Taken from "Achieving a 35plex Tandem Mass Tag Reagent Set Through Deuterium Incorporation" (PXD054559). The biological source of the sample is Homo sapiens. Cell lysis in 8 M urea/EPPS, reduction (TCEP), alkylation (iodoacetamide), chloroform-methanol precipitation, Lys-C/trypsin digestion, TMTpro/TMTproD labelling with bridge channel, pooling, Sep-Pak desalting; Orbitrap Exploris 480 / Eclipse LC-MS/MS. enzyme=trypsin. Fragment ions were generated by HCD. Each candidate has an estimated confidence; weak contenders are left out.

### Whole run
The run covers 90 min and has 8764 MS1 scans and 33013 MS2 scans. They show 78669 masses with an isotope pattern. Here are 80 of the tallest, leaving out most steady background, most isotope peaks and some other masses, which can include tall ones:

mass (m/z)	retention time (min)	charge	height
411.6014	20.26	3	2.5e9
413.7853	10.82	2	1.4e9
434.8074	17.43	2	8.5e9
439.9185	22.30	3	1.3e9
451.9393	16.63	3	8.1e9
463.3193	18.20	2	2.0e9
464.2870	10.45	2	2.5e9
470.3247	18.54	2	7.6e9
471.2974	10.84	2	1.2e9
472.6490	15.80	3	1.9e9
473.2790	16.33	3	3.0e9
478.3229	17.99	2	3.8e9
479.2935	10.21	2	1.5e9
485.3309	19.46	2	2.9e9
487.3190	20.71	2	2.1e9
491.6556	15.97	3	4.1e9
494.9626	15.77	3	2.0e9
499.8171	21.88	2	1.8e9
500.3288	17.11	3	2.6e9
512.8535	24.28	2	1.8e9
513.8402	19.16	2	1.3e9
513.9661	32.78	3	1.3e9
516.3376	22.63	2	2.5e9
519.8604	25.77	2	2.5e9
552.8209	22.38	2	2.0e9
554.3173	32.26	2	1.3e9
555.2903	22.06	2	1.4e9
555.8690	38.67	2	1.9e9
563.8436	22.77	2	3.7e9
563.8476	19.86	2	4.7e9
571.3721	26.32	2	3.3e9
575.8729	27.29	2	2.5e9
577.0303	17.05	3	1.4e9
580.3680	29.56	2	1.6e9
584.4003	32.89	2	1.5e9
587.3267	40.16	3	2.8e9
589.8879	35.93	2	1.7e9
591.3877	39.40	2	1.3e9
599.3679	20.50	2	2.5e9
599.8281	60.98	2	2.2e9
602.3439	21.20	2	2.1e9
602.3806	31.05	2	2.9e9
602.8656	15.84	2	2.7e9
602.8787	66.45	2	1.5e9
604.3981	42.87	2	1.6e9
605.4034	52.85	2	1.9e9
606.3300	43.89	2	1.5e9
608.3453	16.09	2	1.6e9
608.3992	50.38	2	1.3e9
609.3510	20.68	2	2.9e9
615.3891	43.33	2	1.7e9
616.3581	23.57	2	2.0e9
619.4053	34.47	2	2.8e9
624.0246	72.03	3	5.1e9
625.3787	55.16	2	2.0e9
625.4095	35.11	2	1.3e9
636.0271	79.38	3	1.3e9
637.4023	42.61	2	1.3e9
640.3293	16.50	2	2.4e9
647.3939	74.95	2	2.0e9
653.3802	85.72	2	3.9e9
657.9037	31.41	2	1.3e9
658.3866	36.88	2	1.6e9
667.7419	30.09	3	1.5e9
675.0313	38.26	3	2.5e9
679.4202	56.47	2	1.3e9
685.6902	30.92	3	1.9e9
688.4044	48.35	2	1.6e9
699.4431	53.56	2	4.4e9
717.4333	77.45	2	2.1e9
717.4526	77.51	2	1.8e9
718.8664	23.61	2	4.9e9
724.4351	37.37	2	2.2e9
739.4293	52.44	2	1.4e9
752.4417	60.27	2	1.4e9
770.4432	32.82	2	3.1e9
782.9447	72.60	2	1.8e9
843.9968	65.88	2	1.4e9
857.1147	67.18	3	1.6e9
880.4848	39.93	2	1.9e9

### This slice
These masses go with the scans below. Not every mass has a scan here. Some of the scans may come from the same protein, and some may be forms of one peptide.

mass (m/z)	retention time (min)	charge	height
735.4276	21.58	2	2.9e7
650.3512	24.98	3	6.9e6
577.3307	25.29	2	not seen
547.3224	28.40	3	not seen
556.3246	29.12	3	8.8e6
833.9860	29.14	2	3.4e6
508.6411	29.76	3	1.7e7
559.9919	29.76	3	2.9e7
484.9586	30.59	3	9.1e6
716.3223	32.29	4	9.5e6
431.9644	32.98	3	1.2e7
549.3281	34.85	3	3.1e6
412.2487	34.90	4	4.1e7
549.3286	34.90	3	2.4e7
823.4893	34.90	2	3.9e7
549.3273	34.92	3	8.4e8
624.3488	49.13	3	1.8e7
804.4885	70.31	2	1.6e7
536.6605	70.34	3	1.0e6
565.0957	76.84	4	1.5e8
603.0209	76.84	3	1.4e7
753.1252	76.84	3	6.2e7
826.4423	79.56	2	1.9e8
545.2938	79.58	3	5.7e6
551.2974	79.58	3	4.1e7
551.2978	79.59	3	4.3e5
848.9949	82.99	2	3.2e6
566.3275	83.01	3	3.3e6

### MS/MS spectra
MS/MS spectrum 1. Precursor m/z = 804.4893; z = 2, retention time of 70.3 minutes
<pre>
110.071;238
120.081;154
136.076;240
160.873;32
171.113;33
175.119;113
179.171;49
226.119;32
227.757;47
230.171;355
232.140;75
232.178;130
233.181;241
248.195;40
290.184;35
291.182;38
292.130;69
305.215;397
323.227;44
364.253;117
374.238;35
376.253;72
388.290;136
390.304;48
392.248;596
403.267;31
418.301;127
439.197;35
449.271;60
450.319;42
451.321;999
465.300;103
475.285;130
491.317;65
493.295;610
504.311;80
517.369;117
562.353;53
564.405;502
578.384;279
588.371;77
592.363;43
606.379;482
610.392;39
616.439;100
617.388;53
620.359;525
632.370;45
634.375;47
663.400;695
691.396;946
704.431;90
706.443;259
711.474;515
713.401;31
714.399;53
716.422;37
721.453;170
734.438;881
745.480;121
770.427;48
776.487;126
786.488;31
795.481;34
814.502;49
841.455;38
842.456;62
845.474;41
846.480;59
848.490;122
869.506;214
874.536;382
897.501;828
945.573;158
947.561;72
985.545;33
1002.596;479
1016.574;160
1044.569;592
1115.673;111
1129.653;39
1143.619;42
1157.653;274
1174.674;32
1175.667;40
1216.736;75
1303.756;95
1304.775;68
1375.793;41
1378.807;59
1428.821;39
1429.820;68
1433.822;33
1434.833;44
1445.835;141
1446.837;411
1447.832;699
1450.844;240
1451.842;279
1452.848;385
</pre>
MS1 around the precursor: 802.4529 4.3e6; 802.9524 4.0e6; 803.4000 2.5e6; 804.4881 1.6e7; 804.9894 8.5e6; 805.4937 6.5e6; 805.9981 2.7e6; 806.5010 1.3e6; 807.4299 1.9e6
Matched peaks: 451.32 = y1 | 734.44 = b5 | 897.50 = b6 | 663.40 = b4 | 493.30 = b2 | 392.25 = b1 | 1044.57 = b7 | 711.47 = y3 | 564.41 = y2 | 606.38 = b3 | 1002.60 = y6 | 305.22 = cleaved tag | 874.54 = y4 | 578.38 = a3 | 1157.65 = b8 | 706.44 = a5 | 136.08 = imm Y | 869.51 = a6 | 1016.57 = a7 | 945.57 = y5 | 120.08 = imm F | 475.29 = b2-H2O | 364.25 = a1 | 1115.67 = y7 | 465.30 = a2 | 588.37 = b3-H2O | 1216.74 = y8 | 292.13 = int GAY | 1129.65 = a8 | 716.42 = b5-H2O | 439.20 = int GAYF | 795.48 = parent-H2O²⁺ | 171.11 = int IG
Ranking:
  (tmtpro)-STIGAYFLK(tmtpro) [99%]

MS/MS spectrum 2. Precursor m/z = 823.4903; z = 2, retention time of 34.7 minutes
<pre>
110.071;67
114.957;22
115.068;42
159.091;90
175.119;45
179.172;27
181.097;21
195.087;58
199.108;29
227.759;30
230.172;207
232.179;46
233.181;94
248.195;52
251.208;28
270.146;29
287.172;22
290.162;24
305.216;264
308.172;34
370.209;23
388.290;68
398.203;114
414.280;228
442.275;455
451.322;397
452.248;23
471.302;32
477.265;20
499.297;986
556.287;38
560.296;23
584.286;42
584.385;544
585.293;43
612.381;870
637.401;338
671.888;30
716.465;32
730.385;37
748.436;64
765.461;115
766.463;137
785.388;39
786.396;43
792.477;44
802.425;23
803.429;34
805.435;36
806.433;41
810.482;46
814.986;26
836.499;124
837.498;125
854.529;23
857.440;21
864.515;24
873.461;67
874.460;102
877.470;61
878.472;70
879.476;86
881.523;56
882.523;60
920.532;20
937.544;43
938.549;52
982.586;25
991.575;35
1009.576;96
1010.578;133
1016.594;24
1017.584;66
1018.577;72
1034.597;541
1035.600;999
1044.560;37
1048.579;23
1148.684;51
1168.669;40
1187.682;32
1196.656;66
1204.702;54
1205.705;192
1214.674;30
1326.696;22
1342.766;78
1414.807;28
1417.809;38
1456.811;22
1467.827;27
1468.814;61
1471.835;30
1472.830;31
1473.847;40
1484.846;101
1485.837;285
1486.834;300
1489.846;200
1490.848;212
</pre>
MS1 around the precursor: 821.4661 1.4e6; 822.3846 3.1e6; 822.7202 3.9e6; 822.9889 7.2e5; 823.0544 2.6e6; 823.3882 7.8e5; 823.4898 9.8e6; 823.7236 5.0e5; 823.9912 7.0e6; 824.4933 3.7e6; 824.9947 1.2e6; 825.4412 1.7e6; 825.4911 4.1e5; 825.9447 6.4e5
Matched peaks: 499.30 = b2 | 612.38 = b3 | 584.39 = a3 | 1034.60 = y6 | 442.28 = b1 | 451.32 = y1 | 637.40 = y2 | 305.22 = cleaved tag | 414.28 = a1 | 837.50 = y4 isotope | 836.50 = y4 | 765.46 = y3 | 398.20 = int PTAQ | 1009.58 = b7 | 159.09 = imm W | 110.07 = imm H | 748.44 = y3-NH3 | 882.52 = b6 isotope | 881.52 = b6 | 1204.70 = y8 | 810.48 = b5 | 792.48 = b5-H2O | 937.54 = y5 | 584.29 = int PTAQW | 991.58 = b7-H2O | 1187.68 = y8-NH3 | 471.30 = a2 | 270.15 = int PTA | 199.11 = int PT | 1016.59 = y6-H2O | 181.10 = int PT-H2O
Ranking:
  (tmtpro)-HGIPTAQWK(tmtpro) [99%]

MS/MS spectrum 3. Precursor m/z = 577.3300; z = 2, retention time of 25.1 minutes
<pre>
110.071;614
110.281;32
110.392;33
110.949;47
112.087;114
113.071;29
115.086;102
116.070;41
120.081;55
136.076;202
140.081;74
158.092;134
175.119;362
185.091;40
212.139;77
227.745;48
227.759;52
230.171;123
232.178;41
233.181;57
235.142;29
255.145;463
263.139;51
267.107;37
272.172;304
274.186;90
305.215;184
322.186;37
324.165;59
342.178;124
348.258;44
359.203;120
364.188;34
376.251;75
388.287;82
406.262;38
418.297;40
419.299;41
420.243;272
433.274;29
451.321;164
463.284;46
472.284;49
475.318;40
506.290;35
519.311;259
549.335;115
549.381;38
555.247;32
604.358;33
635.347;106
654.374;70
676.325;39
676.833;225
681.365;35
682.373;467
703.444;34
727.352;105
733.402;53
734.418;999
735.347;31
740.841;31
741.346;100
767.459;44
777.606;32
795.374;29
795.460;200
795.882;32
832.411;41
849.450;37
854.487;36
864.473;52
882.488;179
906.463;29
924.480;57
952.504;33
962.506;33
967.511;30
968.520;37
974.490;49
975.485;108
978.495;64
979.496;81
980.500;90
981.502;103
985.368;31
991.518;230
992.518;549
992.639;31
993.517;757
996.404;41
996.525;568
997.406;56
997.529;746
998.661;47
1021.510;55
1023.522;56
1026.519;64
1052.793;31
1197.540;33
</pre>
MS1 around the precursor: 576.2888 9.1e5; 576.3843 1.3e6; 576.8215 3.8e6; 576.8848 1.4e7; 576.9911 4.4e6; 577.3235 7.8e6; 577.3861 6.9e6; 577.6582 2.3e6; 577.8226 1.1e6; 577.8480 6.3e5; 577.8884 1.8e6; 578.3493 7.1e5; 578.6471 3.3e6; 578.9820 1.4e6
Matched peaks: 734.42 = y6 | 682.37 = b3 | 255.15 = y2-NH3 | 175.12 = y1 | 272.17 = y2 | 420.24 = b1 | 519.31 = b2 | 136.08 = imm Y | 795.46 = b4 | 305.22 = cleaved tag | 882.49 = b5 | 158.09 = y1-NH3 | 342.18 = y3-NH3 | 359.20 = y3 | 112.09 = imm R-NH3 | 635.35 = y5 | 654.37 = a3 | 864.47 = b5-H2O | 472.28 = y4 | 767.46 = a4 | 364.19 = int YLS
Ranking:
  (tmtpro)-DVYLSPR [99%]

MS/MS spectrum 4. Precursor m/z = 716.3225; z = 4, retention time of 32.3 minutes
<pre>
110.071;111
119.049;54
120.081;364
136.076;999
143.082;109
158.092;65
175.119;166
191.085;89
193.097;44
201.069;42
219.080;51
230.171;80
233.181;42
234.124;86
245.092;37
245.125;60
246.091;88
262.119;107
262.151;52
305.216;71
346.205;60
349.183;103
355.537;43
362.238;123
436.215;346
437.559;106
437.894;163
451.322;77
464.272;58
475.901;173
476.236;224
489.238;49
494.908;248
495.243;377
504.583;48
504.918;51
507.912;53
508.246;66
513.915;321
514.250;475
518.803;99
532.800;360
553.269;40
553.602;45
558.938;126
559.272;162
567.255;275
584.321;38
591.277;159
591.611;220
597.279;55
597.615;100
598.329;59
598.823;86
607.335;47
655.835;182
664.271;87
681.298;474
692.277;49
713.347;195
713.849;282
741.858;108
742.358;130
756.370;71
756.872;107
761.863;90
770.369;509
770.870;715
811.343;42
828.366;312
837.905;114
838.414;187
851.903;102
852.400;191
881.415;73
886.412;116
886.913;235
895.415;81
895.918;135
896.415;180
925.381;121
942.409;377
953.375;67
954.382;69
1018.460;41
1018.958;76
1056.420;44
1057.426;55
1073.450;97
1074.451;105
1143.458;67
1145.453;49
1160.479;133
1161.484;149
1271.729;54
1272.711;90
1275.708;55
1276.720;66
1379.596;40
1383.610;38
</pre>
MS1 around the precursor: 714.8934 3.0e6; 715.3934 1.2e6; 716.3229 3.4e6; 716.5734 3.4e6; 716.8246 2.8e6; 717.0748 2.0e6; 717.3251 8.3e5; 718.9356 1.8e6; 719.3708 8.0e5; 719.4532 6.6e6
Matched peaks: 136.08 = imm Y | 770.87 = b13²⁺ isotope | 770.37 = b13²⁺ | 514.25 = b13³⁺ isotope | 681.30 = y6 | 495.24 = b12³⁺ isotope | 942.41 = y8 | 120.08 = imm F | 532.80 = b8²⁺ | 436.22 = y4 | 513.92 = b13³⁺ | 828.37 = y7 | 713.85 = b11²⁺ isotope | 567.26 = y5 | 494.91 = b12³⁺ | 886.91 = b15-H2O²⁺ isotope | 476.24 = b11³⁺ isotope | 713.35 = b11²⁺ | 852.40 = b14²⁺ isotope | 655.84 = b10²⁺ | 896.42 = b15²⁺ 2nd isotope | 475.90 = b11³⁺ | 175.12 = y1 | 437.89 = b10³⁺ isotope | 1161.48 = y10 isotope | 895.92 = b15²⁺ isotope | 1160.48 = y10 | 742.36 = b12²⁺ isotope | 362.24 = b1 | 925.38 = y8-NH3 | 886.41 = b15-H2O²⁺ | 110.07 = imm H | 741.86 = b12²⁺ | 262.12 = int NF | 437.56 = b10³⁺ | 1074.45 = y9 isotope | 349.18 = y3 | 851.90 = b14²⁺ | 597.62 = b15³⁺ isotope | 1073.45 = y9 | 761.86 = b13-NH3²⁺ | 191.09 = int SM-CO | 246.09 = int MN | 664.27 = y6-NH3 | 234.12 = int NF-CO | 895.42 = b15²⁺ | 305.22 = cleaved tag | 1143.46 = y10-NH3 | 158.09 = y1-NH3 | 245.13 = y2-NH3 | 464.27 = b7²⁺ | 597.28 = b15³⁺ | 1057.43 = y9-NH3 isotope | 262.15 = y2 | 219.08 = int SM | 1145.45 = y21-NH3²⁺ | 1056.42 = y9-NH3 | 355.54 = b8³⁺ | 201.07 = int SM-H2O | 811.34 = y7-NH3
Ranking:
  (tmtpro)-GPPSR(me)GGHMDDGGYSMNFNMSSSR [80%]

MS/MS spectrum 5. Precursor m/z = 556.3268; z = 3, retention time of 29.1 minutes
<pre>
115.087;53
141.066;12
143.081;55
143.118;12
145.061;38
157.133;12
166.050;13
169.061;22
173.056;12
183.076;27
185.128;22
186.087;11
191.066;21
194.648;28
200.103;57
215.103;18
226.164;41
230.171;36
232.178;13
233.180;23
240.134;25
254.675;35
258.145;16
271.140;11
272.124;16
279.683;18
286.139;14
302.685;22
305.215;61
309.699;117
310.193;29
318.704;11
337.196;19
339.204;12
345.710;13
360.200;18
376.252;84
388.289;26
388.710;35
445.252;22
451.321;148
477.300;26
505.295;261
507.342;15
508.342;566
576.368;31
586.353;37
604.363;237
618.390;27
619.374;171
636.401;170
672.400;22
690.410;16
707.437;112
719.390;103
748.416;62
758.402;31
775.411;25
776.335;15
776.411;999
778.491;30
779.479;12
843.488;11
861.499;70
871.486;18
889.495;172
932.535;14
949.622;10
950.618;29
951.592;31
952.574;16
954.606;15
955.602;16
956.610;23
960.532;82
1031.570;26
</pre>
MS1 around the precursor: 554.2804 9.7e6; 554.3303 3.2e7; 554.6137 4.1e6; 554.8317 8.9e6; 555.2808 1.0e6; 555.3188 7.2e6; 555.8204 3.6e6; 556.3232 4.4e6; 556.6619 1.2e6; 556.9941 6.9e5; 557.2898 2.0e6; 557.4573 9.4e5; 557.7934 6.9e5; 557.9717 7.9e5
Matched peaks: 776.41 = b5 | 508.34 = y2 | 505.30 = b2 | 604.36 = b3 | 889.50 = b6 | 619.37 = y3-NH3 | 636.40 = y3 | 451.32 = y1 | 707.44 = y4 | 719.39 = b4 | 376.25 = b1 | 960.53 = b7 | 861.50 = a6 | 748.42 = a5 | 305.22 = cleaved tag | 200.10 = int AQ | 143.08 = int AA | 115.09 = int AA-CO | 226.16 = y1²⁺ | 145.06 = int N(deam)G-CO | 586.35 = b3-H2O | 254.68 = y2²⁺ | 576.37 = a3 | 758.40 = b5-H2O | 310.19 = y3-NH3²⁺ | 618.39 = y3-H2O | 1031.57 = b8 | 477.30 = a2 | 185.13 = int LA | 871.49 = b6-H2O | 215.10 = int VN(deam) | 272.12 = int VN(deam)G | 690.41 = y4-NH3 | 932.54 = a7 | 286.14 = int N(deam)GL | 345.71 = y4-NH3²⁺ | 173.06 = int N(deam)G | 157.13 = int LA-CO | 186.09 = int QG | 271.14 = int AAQ | 318.70 = y3²⁺
Ranking:
  (tmtpro)-AEVN(deam)GLAAQGK(tmtpro) [99%]

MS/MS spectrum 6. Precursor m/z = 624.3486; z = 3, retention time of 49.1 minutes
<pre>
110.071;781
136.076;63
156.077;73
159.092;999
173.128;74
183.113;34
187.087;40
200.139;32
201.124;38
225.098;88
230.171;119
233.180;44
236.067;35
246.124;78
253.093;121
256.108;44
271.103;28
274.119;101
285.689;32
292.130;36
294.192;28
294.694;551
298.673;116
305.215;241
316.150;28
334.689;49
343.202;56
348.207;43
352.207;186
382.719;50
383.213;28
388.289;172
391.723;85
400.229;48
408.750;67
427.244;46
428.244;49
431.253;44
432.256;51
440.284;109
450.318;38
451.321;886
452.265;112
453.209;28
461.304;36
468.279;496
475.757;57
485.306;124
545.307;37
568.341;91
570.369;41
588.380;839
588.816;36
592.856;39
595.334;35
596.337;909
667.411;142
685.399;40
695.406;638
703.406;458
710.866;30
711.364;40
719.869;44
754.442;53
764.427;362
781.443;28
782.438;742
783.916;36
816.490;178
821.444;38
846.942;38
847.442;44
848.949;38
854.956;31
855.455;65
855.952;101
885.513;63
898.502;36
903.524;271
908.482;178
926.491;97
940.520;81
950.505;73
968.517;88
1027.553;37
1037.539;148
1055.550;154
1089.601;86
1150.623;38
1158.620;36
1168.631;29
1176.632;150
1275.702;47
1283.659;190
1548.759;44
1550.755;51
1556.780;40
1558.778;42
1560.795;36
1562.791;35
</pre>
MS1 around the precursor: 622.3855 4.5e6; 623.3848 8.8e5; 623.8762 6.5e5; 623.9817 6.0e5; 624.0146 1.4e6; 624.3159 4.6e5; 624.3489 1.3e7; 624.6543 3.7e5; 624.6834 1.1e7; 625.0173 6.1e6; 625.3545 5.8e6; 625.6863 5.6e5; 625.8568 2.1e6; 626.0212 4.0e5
Matched peaks: 159.09 = imm W | 596.34 = b2 | 451.32 = y1 | 588.38 = y2 | 110.07 = imm H | 782.44 = b4 | 695.41 = b3 | 294.69 = y2²⁺ | 468.28 = b1 | 703.41 = y3 | 764.43 = b4-H2O | 903.52 = y5 | 305.22 = cleaved tag | 1283.66 = b8 | 352.21 = y3²⁺ | 816.49 = y4 | 1055.55 = b6 | 1176.63 = y7 | 1037.54 = b6-H2O | 667.41 = a3 | 253.09 = int DH | 452.27 = y5²⁺ | 440.28 = a1 | 274.12 = int SW | 568.34 = a2 | 225.10 = int DH-CO | 968.52 = b5 | 1089.60 = y6 | 940.52 = a5 | 246.12 = int SW-CO | 173.13 = int SL-CO | 950.51 = b5-H2O | 408.75 = y4²⁺ | 885.51 = y5-H2O | 136.08 = imm Y | 343.20 = y3-H2O²⁺ | 754.44 = a4 | 1275.70 = y8 | 256.11 = int SW-H2O | 570.37 = y2-H2O | 711.36 = b9²⁺ isotope | 685.40 = y3-H2O | 201.12 = int SL | 1150.62 = b7-H2O | 1027.55 = a6 | 545.31 = y6²⁺ | 588.82 = y7²⁺ | 1158.62 = y7-H2O | 183.11 = int SL-H2O | 710.87 = b9²⁺ | 1168.63 = b7 | 453.21 = int SLDH | 316.15 = int SLD
Ranking:
  (tmtpro)-YQVSWSLDHK(tmtpro) [99%]

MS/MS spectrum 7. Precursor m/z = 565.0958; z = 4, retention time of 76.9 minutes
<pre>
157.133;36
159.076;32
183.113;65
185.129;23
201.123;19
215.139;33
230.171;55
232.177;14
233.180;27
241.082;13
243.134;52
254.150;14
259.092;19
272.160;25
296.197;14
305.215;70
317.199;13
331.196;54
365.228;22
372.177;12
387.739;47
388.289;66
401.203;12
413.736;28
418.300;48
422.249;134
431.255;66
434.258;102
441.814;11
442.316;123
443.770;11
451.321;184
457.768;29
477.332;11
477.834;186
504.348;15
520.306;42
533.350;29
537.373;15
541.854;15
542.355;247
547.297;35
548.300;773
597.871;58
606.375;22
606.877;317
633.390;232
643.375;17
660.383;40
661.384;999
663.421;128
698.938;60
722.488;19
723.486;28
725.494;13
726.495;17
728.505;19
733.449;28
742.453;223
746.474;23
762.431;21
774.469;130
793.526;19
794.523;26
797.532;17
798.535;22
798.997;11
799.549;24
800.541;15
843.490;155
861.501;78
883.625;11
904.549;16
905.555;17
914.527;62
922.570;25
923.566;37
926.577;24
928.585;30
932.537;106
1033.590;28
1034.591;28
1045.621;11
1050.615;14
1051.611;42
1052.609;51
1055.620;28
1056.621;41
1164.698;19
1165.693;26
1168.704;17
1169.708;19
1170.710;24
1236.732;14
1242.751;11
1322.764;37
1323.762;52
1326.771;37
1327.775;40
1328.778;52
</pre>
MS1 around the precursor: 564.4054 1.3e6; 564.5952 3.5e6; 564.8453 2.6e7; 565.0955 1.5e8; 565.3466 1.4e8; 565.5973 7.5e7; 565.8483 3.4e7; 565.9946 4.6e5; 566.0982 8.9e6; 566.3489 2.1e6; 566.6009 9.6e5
Matched peaks: 661.38 = b3 | 548.30 = b2 | 606.88 = y5²⁺ | 542.36 = y4²⁺ | 633.39 = a3 | 742.45 = y8²⁺ | 477.83 = y3²⁺ | 451.32 = y1 | 843.49 = b5-H2O | 774.47 = b4 | 663.42 = y6²⁺ | 442.32 = y2²⁺ | 932.54 = b6 | 434.26 = b1 | 861.50 = b5 | 305.22 = cleaved tag | 183.11 = int IS-H2O | 914.53 = b6-H2O | 698.94 = y7²⁺ | 597.87 = y5-H2O²⁺ | 243.13 = int LE | 520.31 = a2 | 157.13 = int AL-CO | 215.14 = int LE-CO | 159.08 = int SA | 533.35 = y4-H2O²⁺ | 733.45 = y8-H2O²⁺ | 272.16 = int ISA | 746.47 = a4 | 185.13 = int AL | 762.43 = int EEAK(tmtpro) | 259.09 = int EE | 201.12 = int IS | 643.38 = b3-H2O | 905.56 = a6 isotope | 904.55 = a6 | 504.35 = int AK(tmtpro) | 254.15 = int ISA-H2O | 241.08 = int EE-H2O | 372.18 = int LEE | 401.20 = int SALE | 1045.62 = b7 | 799.00 = y9²⁺ | 883.63 = y2
Ranking:
  (tmtpro)-ENLISALEEAK(tmtpro)K(tmtpro) [99%]

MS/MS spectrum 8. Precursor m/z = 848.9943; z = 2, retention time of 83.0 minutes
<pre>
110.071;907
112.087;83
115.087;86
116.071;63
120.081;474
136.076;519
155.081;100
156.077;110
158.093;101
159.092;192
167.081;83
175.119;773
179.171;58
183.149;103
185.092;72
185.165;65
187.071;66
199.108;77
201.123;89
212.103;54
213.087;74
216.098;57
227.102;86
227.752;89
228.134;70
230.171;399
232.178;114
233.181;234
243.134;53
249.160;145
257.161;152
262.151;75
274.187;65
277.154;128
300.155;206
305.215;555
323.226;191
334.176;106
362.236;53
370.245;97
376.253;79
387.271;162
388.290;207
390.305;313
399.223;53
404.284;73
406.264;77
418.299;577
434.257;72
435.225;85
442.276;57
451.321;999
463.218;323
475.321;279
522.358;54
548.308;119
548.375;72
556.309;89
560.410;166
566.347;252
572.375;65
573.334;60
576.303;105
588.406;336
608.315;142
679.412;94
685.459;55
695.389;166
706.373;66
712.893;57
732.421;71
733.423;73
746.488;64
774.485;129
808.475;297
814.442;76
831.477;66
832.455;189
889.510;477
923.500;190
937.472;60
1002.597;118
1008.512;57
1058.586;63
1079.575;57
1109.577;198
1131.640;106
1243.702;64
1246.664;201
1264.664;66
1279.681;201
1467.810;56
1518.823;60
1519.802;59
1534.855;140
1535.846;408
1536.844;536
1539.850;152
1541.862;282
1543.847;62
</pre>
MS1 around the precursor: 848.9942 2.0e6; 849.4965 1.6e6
Matched peaks: 451.32 = y1 | 418.30 = b1 | 305.22 = cleaved tag | 889.51 = b5 | 588.41 = b3 | 390.31 = a1 | 808.48 = y4 | 475.32 = b2 | 566.35 = y2 | 1279.68 = y8 | 1246.66 = b8 | 1109.58 = y6 | 159.09 = imm W | 923.50 = y5 | 560.41 = a3 | 695.39 = y3 | 774.49 = b4 | 1002.60 = b6 | 1131.64 = b7 | 746.49 = a4
Ranking:
  (tmtpro)-IGLWDLEDK(tmtpro) [99%]

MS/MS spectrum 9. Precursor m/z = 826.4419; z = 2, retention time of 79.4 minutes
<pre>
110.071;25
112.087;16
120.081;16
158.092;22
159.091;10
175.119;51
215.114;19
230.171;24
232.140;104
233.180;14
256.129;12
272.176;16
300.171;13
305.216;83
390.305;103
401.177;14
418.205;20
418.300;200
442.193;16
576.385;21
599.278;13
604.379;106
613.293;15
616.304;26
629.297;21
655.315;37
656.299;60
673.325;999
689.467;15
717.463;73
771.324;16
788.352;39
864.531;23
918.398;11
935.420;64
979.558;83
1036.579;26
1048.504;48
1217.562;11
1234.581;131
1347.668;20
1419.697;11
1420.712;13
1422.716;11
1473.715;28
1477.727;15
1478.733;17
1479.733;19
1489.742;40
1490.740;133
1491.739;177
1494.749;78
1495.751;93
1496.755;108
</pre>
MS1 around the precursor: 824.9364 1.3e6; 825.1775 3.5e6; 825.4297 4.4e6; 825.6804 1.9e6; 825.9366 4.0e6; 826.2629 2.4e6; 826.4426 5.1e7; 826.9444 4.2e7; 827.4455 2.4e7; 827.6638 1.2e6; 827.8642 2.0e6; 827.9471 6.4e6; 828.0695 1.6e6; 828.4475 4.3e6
Matched peaks: 673.33 = y7 | 418.30 = b1 | 1234.58 = y11 | 604.38 = b2 | 232.14 = y2 | 390.31 = a1 | 979.56 = b5 | 305.22 = cleaved tag | 717.46 = b3 | 935.42 = y9 | 656.30 = y7-NH3 | 175.12 = y1 | 1048.50 = y10 | 788.35 = y8 | 655.32 = y7-H2O | 616.30 = y6 | 1036.58 = b6 | 864.53 = b4 | 158.09 = y1-NH3 | 576.39 = a2 | 418.21 = y4 | 215.11 = y2-NH3 | 771.32 = y8-NH3 | 442.19 = int PTGEG | 120.08 = imm F | 272.18 = int WI-CO | 112.09 = imm R-NH3 | 689.47 = a3 | 401.18 = y4-NH3 | 599.28 = y6-NH3 | 300.17 = int WI | 256.13 = int GPT | 918.40 = y9-NH3 | 1217.56 = y11-NH3 | 159.09 = imm W
Ranking:
  (tmtpro)-IWIFDGPTGEGR [99%]

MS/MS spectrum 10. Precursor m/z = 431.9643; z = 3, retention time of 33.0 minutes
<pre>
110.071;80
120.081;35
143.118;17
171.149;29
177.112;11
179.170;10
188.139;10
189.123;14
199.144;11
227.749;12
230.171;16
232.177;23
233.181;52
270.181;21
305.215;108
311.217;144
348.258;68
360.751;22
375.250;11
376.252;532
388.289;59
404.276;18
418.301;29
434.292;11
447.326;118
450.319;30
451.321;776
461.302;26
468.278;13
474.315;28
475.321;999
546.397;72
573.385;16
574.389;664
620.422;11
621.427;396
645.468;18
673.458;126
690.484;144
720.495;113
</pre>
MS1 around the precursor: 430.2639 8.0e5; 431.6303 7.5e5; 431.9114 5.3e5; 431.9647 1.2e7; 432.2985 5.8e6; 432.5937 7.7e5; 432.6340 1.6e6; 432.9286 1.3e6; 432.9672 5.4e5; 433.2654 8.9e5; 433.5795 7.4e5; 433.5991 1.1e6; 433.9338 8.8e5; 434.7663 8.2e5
Matched peaks: 475.32 = b2 | 451.32 = y1 | 574.39 = b3 | 621.43 = y3 | 311.22 = y3²⁺ | 673.46 = b4 | 447.33 = a2 | 720.50 = y4 | 305.22 = cleaved tag | 546.40 = a3 | 171.15 = int VV-CO | 360.75 = y4²⁺ | 270.18 = int VGI | 199.14 = int VV | 434.29 = y1-NH3
Ranking:
  (tmtpro)-GIVVGIK(tmtpro) [80%]

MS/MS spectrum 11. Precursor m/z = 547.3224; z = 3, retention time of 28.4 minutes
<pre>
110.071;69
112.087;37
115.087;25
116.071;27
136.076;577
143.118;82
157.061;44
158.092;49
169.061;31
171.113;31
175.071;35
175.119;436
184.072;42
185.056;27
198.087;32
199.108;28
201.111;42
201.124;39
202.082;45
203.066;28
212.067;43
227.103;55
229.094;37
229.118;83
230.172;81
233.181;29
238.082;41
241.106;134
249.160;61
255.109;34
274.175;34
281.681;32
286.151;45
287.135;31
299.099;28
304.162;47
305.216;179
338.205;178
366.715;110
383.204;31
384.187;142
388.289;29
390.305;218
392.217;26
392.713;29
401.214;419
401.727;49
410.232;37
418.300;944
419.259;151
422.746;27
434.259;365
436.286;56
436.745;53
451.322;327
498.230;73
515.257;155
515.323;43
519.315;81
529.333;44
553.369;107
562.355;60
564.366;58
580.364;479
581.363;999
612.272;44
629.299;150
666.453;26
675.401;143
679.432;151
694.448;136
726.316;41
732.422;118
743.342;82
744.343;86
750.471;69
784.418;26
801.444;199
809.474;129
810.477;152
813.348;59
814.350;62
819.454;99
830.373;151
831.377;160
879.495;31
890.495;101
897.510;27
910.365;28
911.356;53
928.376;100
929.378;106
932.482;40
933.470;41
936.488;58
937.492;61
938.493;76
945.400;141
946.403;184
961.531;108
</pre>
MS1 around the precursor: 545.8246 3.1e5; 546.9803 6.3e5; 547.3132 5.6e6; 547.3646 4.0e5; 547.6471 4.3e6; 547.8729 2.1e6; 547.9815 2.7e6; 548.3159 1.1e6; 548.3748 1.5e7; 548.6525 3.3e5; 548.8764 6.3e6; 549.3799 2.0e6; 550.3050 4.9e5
Matched peaks: 580.36 = y2 | 434.26 = b1 | 451.32 = y1 | 801.44 = b5-H2O | 305.22 = cleaved tag | 679.43 = y3 | 675.40 = b3 | 732.42 = b4 | 961.53 = b7 | 890.50 = b6 | 819.45 = b5 | 750.47 = y4 | 562.36 = y2-H2O | 529.33 = b2-H2O | 281.68 = y2-H2O²⁺ | 287.14 = int GSAA
Ranking:
  (tmtpro)-ELQGSAAVEK(tmtpro) [99%]

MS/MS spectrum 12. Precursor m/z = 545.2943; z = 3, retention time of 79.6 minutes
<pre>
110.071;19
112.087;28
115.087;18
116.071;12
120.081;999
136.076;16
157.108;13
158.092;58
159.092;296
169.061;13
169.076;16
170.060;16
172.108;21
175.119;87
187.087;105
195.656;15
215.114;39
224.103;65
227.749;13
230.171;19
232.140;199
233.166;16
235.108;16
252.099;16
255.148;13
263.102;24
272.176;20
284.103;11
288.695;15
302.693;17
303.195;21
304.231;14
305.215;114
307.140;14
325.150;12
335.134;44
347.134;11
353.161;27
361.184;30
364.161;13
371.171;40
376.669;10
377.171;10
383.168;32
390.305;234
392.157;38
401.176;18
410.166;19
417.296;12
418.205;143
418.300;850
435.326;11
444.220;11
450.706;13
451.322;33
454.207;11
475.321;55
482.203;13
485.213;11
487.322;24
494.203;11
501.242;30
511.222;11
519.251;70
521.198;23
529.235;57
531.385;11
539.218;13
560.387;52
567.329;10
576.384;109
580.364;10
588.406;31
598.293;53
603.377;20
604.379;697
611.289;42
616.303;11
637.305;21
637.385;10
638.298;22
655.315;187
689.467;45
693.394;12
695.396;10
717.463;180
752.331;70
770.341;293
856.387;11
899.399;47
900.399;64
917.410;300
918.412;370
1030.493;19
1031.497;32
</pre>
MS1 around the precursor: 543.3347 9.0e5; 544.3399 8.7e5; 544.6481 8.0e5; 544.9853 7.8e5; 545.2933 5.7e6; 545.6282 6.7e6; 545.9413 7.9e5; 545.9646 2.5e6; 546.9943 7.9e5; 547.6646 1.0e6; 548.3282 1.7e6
Matched peaks: nothing assigned
Ranking: not identified

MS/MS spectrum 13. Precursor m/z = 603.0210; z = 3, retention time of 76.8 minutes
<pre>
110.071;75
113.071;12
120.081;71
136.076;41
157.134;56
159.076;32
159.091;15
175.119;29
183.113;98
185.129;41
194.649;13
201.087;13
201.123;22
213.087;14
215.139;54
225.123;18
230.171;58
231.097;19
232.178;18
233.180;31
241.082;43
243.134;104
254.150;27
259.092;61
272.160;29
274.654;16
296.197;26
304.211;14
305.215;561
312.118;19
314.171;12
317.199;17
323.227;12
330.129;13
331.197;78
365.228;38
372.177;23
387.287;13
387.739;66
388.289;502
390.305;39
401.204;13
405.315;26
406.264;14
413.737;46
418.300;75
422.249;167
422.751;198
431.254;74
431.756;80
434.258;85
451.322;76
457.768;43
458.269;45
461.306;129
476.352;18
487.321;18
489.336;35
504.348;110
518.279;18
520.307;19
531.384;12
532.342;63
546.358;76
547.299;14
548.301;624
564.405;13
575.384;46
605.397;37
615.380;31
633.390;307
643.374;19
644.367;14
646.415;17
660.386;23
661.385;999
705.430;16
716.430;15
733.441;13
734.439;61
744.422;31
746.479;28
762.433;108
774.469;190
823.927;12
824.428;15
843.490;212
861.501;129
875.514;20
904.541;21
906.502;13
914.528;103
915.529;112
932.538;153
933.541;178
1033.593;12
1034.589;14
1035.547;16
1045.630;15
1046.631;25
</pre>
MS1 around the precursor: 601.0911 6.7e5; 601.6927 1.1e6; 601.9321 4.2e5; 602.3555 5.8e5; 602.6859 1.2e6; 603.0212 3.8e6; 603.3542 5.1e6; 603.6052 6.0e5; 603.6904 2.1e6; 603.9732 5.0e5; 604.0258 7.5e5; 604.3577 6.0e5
Matched peaks: 661.39 = b3 | 548.30 = b2 | 305.22 = cleaved tag | 633.39 = y3 | 843.49 = b5-H2O | 774.47 = b4 | 933.54 = b6 isotope | 932.54 = b6 | 861.50 = b5 | 915.53 = b6-H2O isotope | 504.35 = y2-H2O | 762.43 = y4 | 243.13 = int LE | 914.53 = b6-H2O | 183.11 = int IS-H2O | 434.26 = b1 | 451.32 = y1 | 157.13 = int AL-CO | 215.14 = int LE-CO | 241.08 = int EE(-h2o) | 185.13 = int AL | 159.08 = int SA | 744.42 = y4-H2O | 615.38 = y3-H2O | 272.16 = int ISA | 746.48 = a4 | 254.15 = int ISA-H2O | 201.12 = int IS | 904.54 = a6 | 875.51 = y5 | 520.31 = a2 | 643.37 = b3-H2O | 312.12 = int EE(-h2o)A | 225.12 = int LE-H2O | 317.20 = y3²⁺ | 1045.63 = b7 | 1034.59 = y7 isotope | 213.09 = int EE(-h2o)-CO | 406.26 = a1 | 401.20 = int SALE | 314.17 = int ALE | 1033.59 = y7
Ranking:
  (tmtpro)-ENLISALEE(-h2o)AK(tmtpro) [50%]

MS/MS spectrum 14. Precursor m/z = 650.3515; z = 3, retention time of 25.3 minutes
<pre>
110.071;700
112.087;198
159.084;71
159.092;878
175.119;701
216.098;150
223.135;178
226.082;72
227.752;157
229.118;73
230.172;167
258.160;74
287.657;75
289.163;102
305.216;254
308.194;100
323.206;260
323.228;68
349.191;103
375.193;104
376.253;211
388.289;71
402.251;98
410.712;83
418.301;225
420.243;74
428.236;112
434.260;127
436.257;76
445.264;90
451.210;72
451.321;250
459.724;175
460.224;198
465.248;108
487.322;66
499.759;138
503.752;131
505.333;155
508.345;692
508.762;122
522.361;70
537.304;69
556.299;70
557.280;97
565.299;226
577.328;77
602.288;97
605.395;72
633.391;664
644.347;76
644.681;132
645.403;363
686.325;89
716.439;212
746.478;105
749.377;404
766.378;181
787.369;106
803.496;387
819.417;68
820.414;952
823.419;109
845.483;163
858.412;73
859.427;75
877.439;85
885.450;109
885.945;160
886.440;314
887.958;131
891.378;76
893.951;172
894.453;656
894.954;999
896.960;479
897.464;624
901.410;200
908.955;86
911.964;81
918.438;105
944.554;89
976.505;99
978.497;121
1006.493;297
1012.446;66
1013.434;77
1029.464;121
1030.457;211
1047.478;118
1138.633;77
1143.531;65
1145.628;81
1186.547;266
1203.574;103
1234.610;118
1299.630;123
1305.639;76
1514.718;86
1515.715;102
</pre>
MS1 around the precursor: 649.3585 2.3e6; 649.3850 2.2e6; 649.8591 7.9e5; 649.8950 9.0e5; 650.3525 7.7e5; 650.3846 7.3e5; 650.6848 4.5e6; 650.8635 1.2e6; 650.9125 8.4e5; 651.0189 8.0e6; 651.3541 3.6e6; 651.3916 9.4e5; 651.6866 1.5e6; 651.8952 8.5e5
Matched peaks: 175.12 = y1 | 633.39 = b3 | 803.50 = b5 | 1186.55 = y10-NH3 | 305.22 = cleaved tag | 418.30 = b1 | 1030.46 = y8-NH3 | 901.41 = y7-NH3 | 460.22 = y7²⁺ isotope | 112.09 = imm R-NH3 | 766.38 = y13²⁺ | 223.14 = y3²⁺ | 459.72 = y7²⁺ | 505.33 = b2 | 644.68 = parent-NH3³⁺ | 887.96 = b13²⁺ | 1299.63 = y11-NH3 | 1029.46 = y8-H2O | 1047.48 = y8 | 428.24 = y3-NH3 | 787.37 = y6-NH3 | 746.48 = b4 | 918.44 = y7 | 1203.57 = y10 | 1515.72 = y13-NH3 isotope | 602.29 = y10²⁺ | 557.28 = y4-NH3 | 445.26 = y3 | 686.33 = y5-NH3 | 1514.72 = y13-NH3 | 644.35 = parent-H2O³⁺ | 287.66 = y4²⁺ | 605.40 = a3 | 451.21 = y7-NH3²⁺ | 556.30 = y4-H2O | 487.32 = b2-H2O
Ranking:
  (tmtpro)-LSQIGVENTEENRR [99%]
Probably co-isolated: (tmtpro)-ASNGDAWVEAHGK(tmtpro), 3+, precursor 650.68. Ions: 451.32 = y1 | 508.35 = y2 | 577.33 = b3 | 645.40 = y3 | 716.44 = y4 | 749.38 = b5 | 820.41 = b6 | 845.48 = y5 | 944.55 = y6 | 1006.49 = b7 | 1234.61 = b9 | 1305.64 = b10

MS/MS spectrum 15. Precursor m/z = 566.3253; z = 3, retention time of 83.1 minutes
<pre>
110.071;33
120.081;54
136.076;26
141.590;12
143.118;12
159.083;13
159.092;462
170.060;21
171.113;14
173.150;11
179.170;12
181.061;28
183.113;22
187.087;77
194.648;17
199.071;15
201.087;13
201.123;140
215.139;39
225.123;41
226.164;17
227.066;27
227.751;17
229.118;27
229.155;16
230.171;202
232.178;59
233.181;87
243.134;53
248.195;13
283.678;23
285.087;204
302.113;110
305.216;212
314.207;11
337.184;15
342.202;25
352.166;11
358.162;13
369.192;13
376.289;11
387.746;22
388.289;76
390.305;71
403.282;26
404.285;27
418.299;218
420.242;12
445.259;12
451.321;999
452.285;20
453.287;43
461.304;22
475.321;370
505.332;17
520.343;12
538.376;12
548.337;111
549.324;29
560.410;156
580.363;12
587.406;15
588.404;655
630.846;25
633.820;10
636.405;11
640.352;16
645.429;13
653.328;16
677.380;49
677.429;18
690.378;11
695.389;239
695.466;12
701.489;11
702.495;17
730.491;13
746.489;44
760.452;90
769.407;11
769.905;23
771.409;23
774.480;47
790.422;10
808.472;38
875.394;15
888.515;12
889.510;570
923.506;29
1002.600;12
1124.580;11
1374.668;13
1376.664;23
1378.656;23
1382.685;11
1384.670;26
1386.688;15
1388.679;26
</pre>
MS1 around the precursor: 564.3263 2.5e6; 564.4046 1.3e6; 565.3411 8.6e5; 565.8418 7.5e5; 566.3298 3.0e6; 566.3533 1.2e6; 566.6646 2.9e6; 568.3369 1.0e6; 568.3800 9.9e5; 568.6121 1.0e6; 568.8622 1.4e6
Same neutral mass as scan 8, at another charge and at about the same time. Recurring here: scan 8's b3, b4, b5, b6, y1, y3, y4 and y5.
Matched peaks: 451.32 = y1 | 588.40 = b3 | 889.51 = b5 | 159.09 = imm W | 475.32 = b2 | 695.39 = y3 | 418.30 = b1 | 305.22 = cleaved tag | 560.41 = a3 | 201.12 = int DL-CO | 548.34 = y2-H2O | 302.11 = int WD | 390.31 = a1 | 243.13 = int LE | 677.38 = y3-H2O | 774.48 = b4 | 746.49 = a4 | 225.12 = int LE-H2O | 215.14 = int LE-CO | 808.47 = y4 | 923.51 = y5 | 549.32 = y2-NH3 | 229.12 = int DL | 283.68 = y2²⁺ | 226.16 = y1²⁺ | 640.35 = y8²⁺ | 171.11 = int GL | 358.16 = int DLE | 1002.60 = b6 | 143.12 = int GL-CO
Ranking:
  (tmtpro)-IGLWDLEDK(tmtpro) [90%]

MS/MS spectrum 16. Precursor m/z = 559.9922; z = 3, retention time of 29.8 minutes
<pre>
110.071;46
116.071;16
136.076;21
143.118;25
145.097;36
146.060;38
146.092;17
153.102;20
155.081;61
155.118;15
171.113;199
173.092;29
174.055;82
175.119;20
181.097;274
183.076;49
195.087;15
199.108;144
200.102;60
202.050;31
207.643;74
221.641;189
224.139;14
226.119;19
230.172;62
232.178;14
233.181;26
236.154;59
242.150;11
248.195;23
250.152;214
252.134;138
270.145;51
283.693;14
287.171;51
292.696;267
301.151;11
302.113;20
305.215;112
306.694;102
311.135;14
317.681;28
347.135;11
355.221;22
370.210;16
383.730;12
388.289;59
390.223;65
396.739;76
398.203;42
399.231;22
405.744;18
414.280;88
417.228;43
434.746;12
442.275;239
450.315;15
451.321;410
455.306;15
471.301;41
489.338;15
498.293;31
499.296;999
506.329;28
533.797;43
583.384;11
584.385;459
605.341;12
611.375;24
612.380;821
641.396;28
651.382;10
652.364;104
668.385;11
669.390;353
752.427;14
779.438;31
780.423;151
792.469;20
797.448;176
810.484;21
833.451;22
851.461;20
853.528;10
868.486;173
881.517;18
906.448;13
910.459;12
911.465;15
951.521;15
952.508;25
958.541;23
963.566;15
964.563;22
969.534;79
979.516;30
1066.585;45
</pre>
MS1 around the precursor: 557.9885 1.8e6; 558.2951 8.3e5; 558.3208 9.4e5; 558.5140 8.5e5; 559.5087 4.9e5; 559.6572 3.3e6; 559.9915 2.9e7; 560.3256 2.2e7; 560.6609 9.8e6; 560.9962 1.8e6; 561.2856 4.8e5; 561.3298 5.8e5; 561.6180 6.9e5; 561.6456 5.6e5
Relative to scan 2, this peptide measures about 31.99 Da heavier. The peaks in common include scan 2's b1, b2, b3, b5, b6 and y1. Shifted by that mass: that scan's y2 to 669.39, y3 to 797.45, y4 to 868.49, y5 to 969.53, y6 to 1066.59.
Matched peaks: 499.30 = b2 | 612.38 = b3 | 584.39 = a3 | 451.32 = y1 | 669.39 = y2 | 181.10 = int PT-H2O | 442.28 = b1 | 250.15 = b2²⁺ | 171.11 = int GI | 221.64 = b1²⁺ | 797.45 = y3 | 868.49 = y4 | 780.42 = y3-NH3 | 199.11 = int PT | 252.13 = int PTA-H2O | 305.22 = cleaved tag | 652.36 = y2-NH3 | 306.69 = b3²⁺ | 414.28 = a1 | 969.53 = y5 | 396.74 = b5-H2O²⁺ | 155.08 = int TA-H2O | 200.10 = int AQ | 270.15 = int PTA | 110.07 = imm H | 1066.59 = y6 | 533.80 = y6²⁺ | 398.20 = int PTAQ | 471.30 = a2 | 145.10 = int TA-CO | 779.44 = y3-H2O | 173.09 = int TA | 143.12 = int GI-CO | 952.51 = y5-NH3 | 355.22 = b4²⁺ | 399.23 = y3²⁺ | 810.48 = b5 | 792.47 = b5-H2O | 851.46 = y4-NH3 | 405.74 = b5²⁺ | 881.52 = b6 | 951.52 = y5-H2O | 434.75 = y4²⁺ | 347.14 = int QW(diox) | 301.15 = int TAQ | 853.53 = a6 | 651.38 = y2-H2O
Ranking:
  (tmtpro)-HGIPTAQW(diox)K(tmtpro) [90%]

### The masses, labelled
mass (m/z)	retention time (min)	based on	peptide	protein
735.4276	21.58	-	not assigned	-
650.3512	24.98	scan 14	(tmtpro)-LSQIGVENTEENRR	ALDOC
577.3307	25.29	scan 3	(tmtpro)-DVYLSPR	RBMX (or a close relative)
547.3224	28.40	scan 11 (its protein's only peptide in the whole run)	(tmtpro)-ELQGSAAVEK(tmtpro)	ABHD6 (rests on one peptide)
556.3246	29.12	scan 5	(tmtpro)-AEVN(deam)GLAAQGK(tmtpro)	ALDOC
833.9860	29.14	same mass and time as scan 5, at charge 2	(tmtpro)-AEVN(deam)GLAAQGK(tmtpro)	ALDOC
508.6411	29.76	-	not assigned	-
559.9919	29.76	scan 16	(tmtpro)-HGIPTAQW(diox)K(tmtpro)	GART
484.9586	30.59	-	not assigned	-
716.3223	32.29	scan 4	(tmtpro)-GPPSR(me)GGHMDDGGYSMNFNMSSSR (uncertain)	RBMX (or a close relative), if the peptide is right
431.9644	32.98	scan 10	(tmtpro)-GIVVGIK(tmtpro) (uncertain)	ALDOC (or a close relative), if the peptide is right
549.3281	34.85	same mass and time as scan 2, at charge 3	(tmtpro)-HGIPTAQWK(tmtpro)	GART
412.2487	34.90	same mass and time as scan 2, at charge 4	(tmtpro)-HGIPTAQWK(tmtpro)	GART
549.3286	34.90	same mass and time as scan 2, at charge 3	(tmtpro)-HGIPTAQWK(tmtpro)	GART
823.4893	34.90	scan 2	(tmtpro)-HGIPTAQWK(tmtpro)	GART
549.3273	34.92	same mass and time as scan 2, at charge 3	(tmtpro)-HGIPTAQWK(tmtpro)	GART
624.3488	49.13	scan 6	(tmtpro)-YQVSWSLDHK(tmtpro)	SSR4
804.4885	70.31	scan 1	(tmtpro)-STIGAYFLK(tmtpro)	WDR36
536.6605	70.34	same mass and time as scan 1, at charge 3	(tmtpro)-STIGAYFLK(tmtpro)	WDR36
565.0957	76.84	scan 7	(tmtpro)-ENLISALEEAK(tmtpro)K(tmtpro)	GART
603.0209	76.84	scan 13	(tmtpro)-ENLISALEE(-h2o)AK(tmtpro) (only a guess)	GART, if the peptide is right
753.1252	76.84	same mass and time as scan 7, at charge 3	(tmtpro)-ENLISALEEAK(tmtpro)K(tmtpro)	GART
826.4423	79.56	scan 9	(tmtpro)-IWIFDGPTGEGR	WDR36
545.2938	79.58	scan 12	not assigned	-
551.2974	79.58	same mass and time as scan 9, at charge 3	(tmtpro)-IWIFDGPTGEGR	WDR36
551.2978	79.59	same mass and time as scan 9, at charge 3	(tmtpro)-IWIFDGPTGEGR	WDR36
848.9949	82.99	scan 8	(tmtpro)-IGLWDLEDK(tmtpro)	WDR36
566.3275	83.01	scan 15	(tmtpro)-IGLWDLEDK(tmtpro)	WDR36

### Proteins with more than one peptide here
- Scans 1, 8, 9 and 15: 3 peptides of WD repeat-containing protein 36 (WDR36, Q8NI36). These scans cover residues 258-266, 303-314 and 422-430 of its 895 residues.
- Scans 2, 7 and 16: 2 peptides of Trifunctional purine biosynthetic protein adenosine-3 (GART, P22102). These scans cover residues 117-125 and 394-405 of its 1010 residues. Scan 13 may belong here too.
- Scans 5 and 14: 2 peptides of Fructose-bisphosphate aldolase C (ALDOC, P09972). These scans cover residues 44-57 and 332-342 of its 364 residues. Scan 10 may belong here too.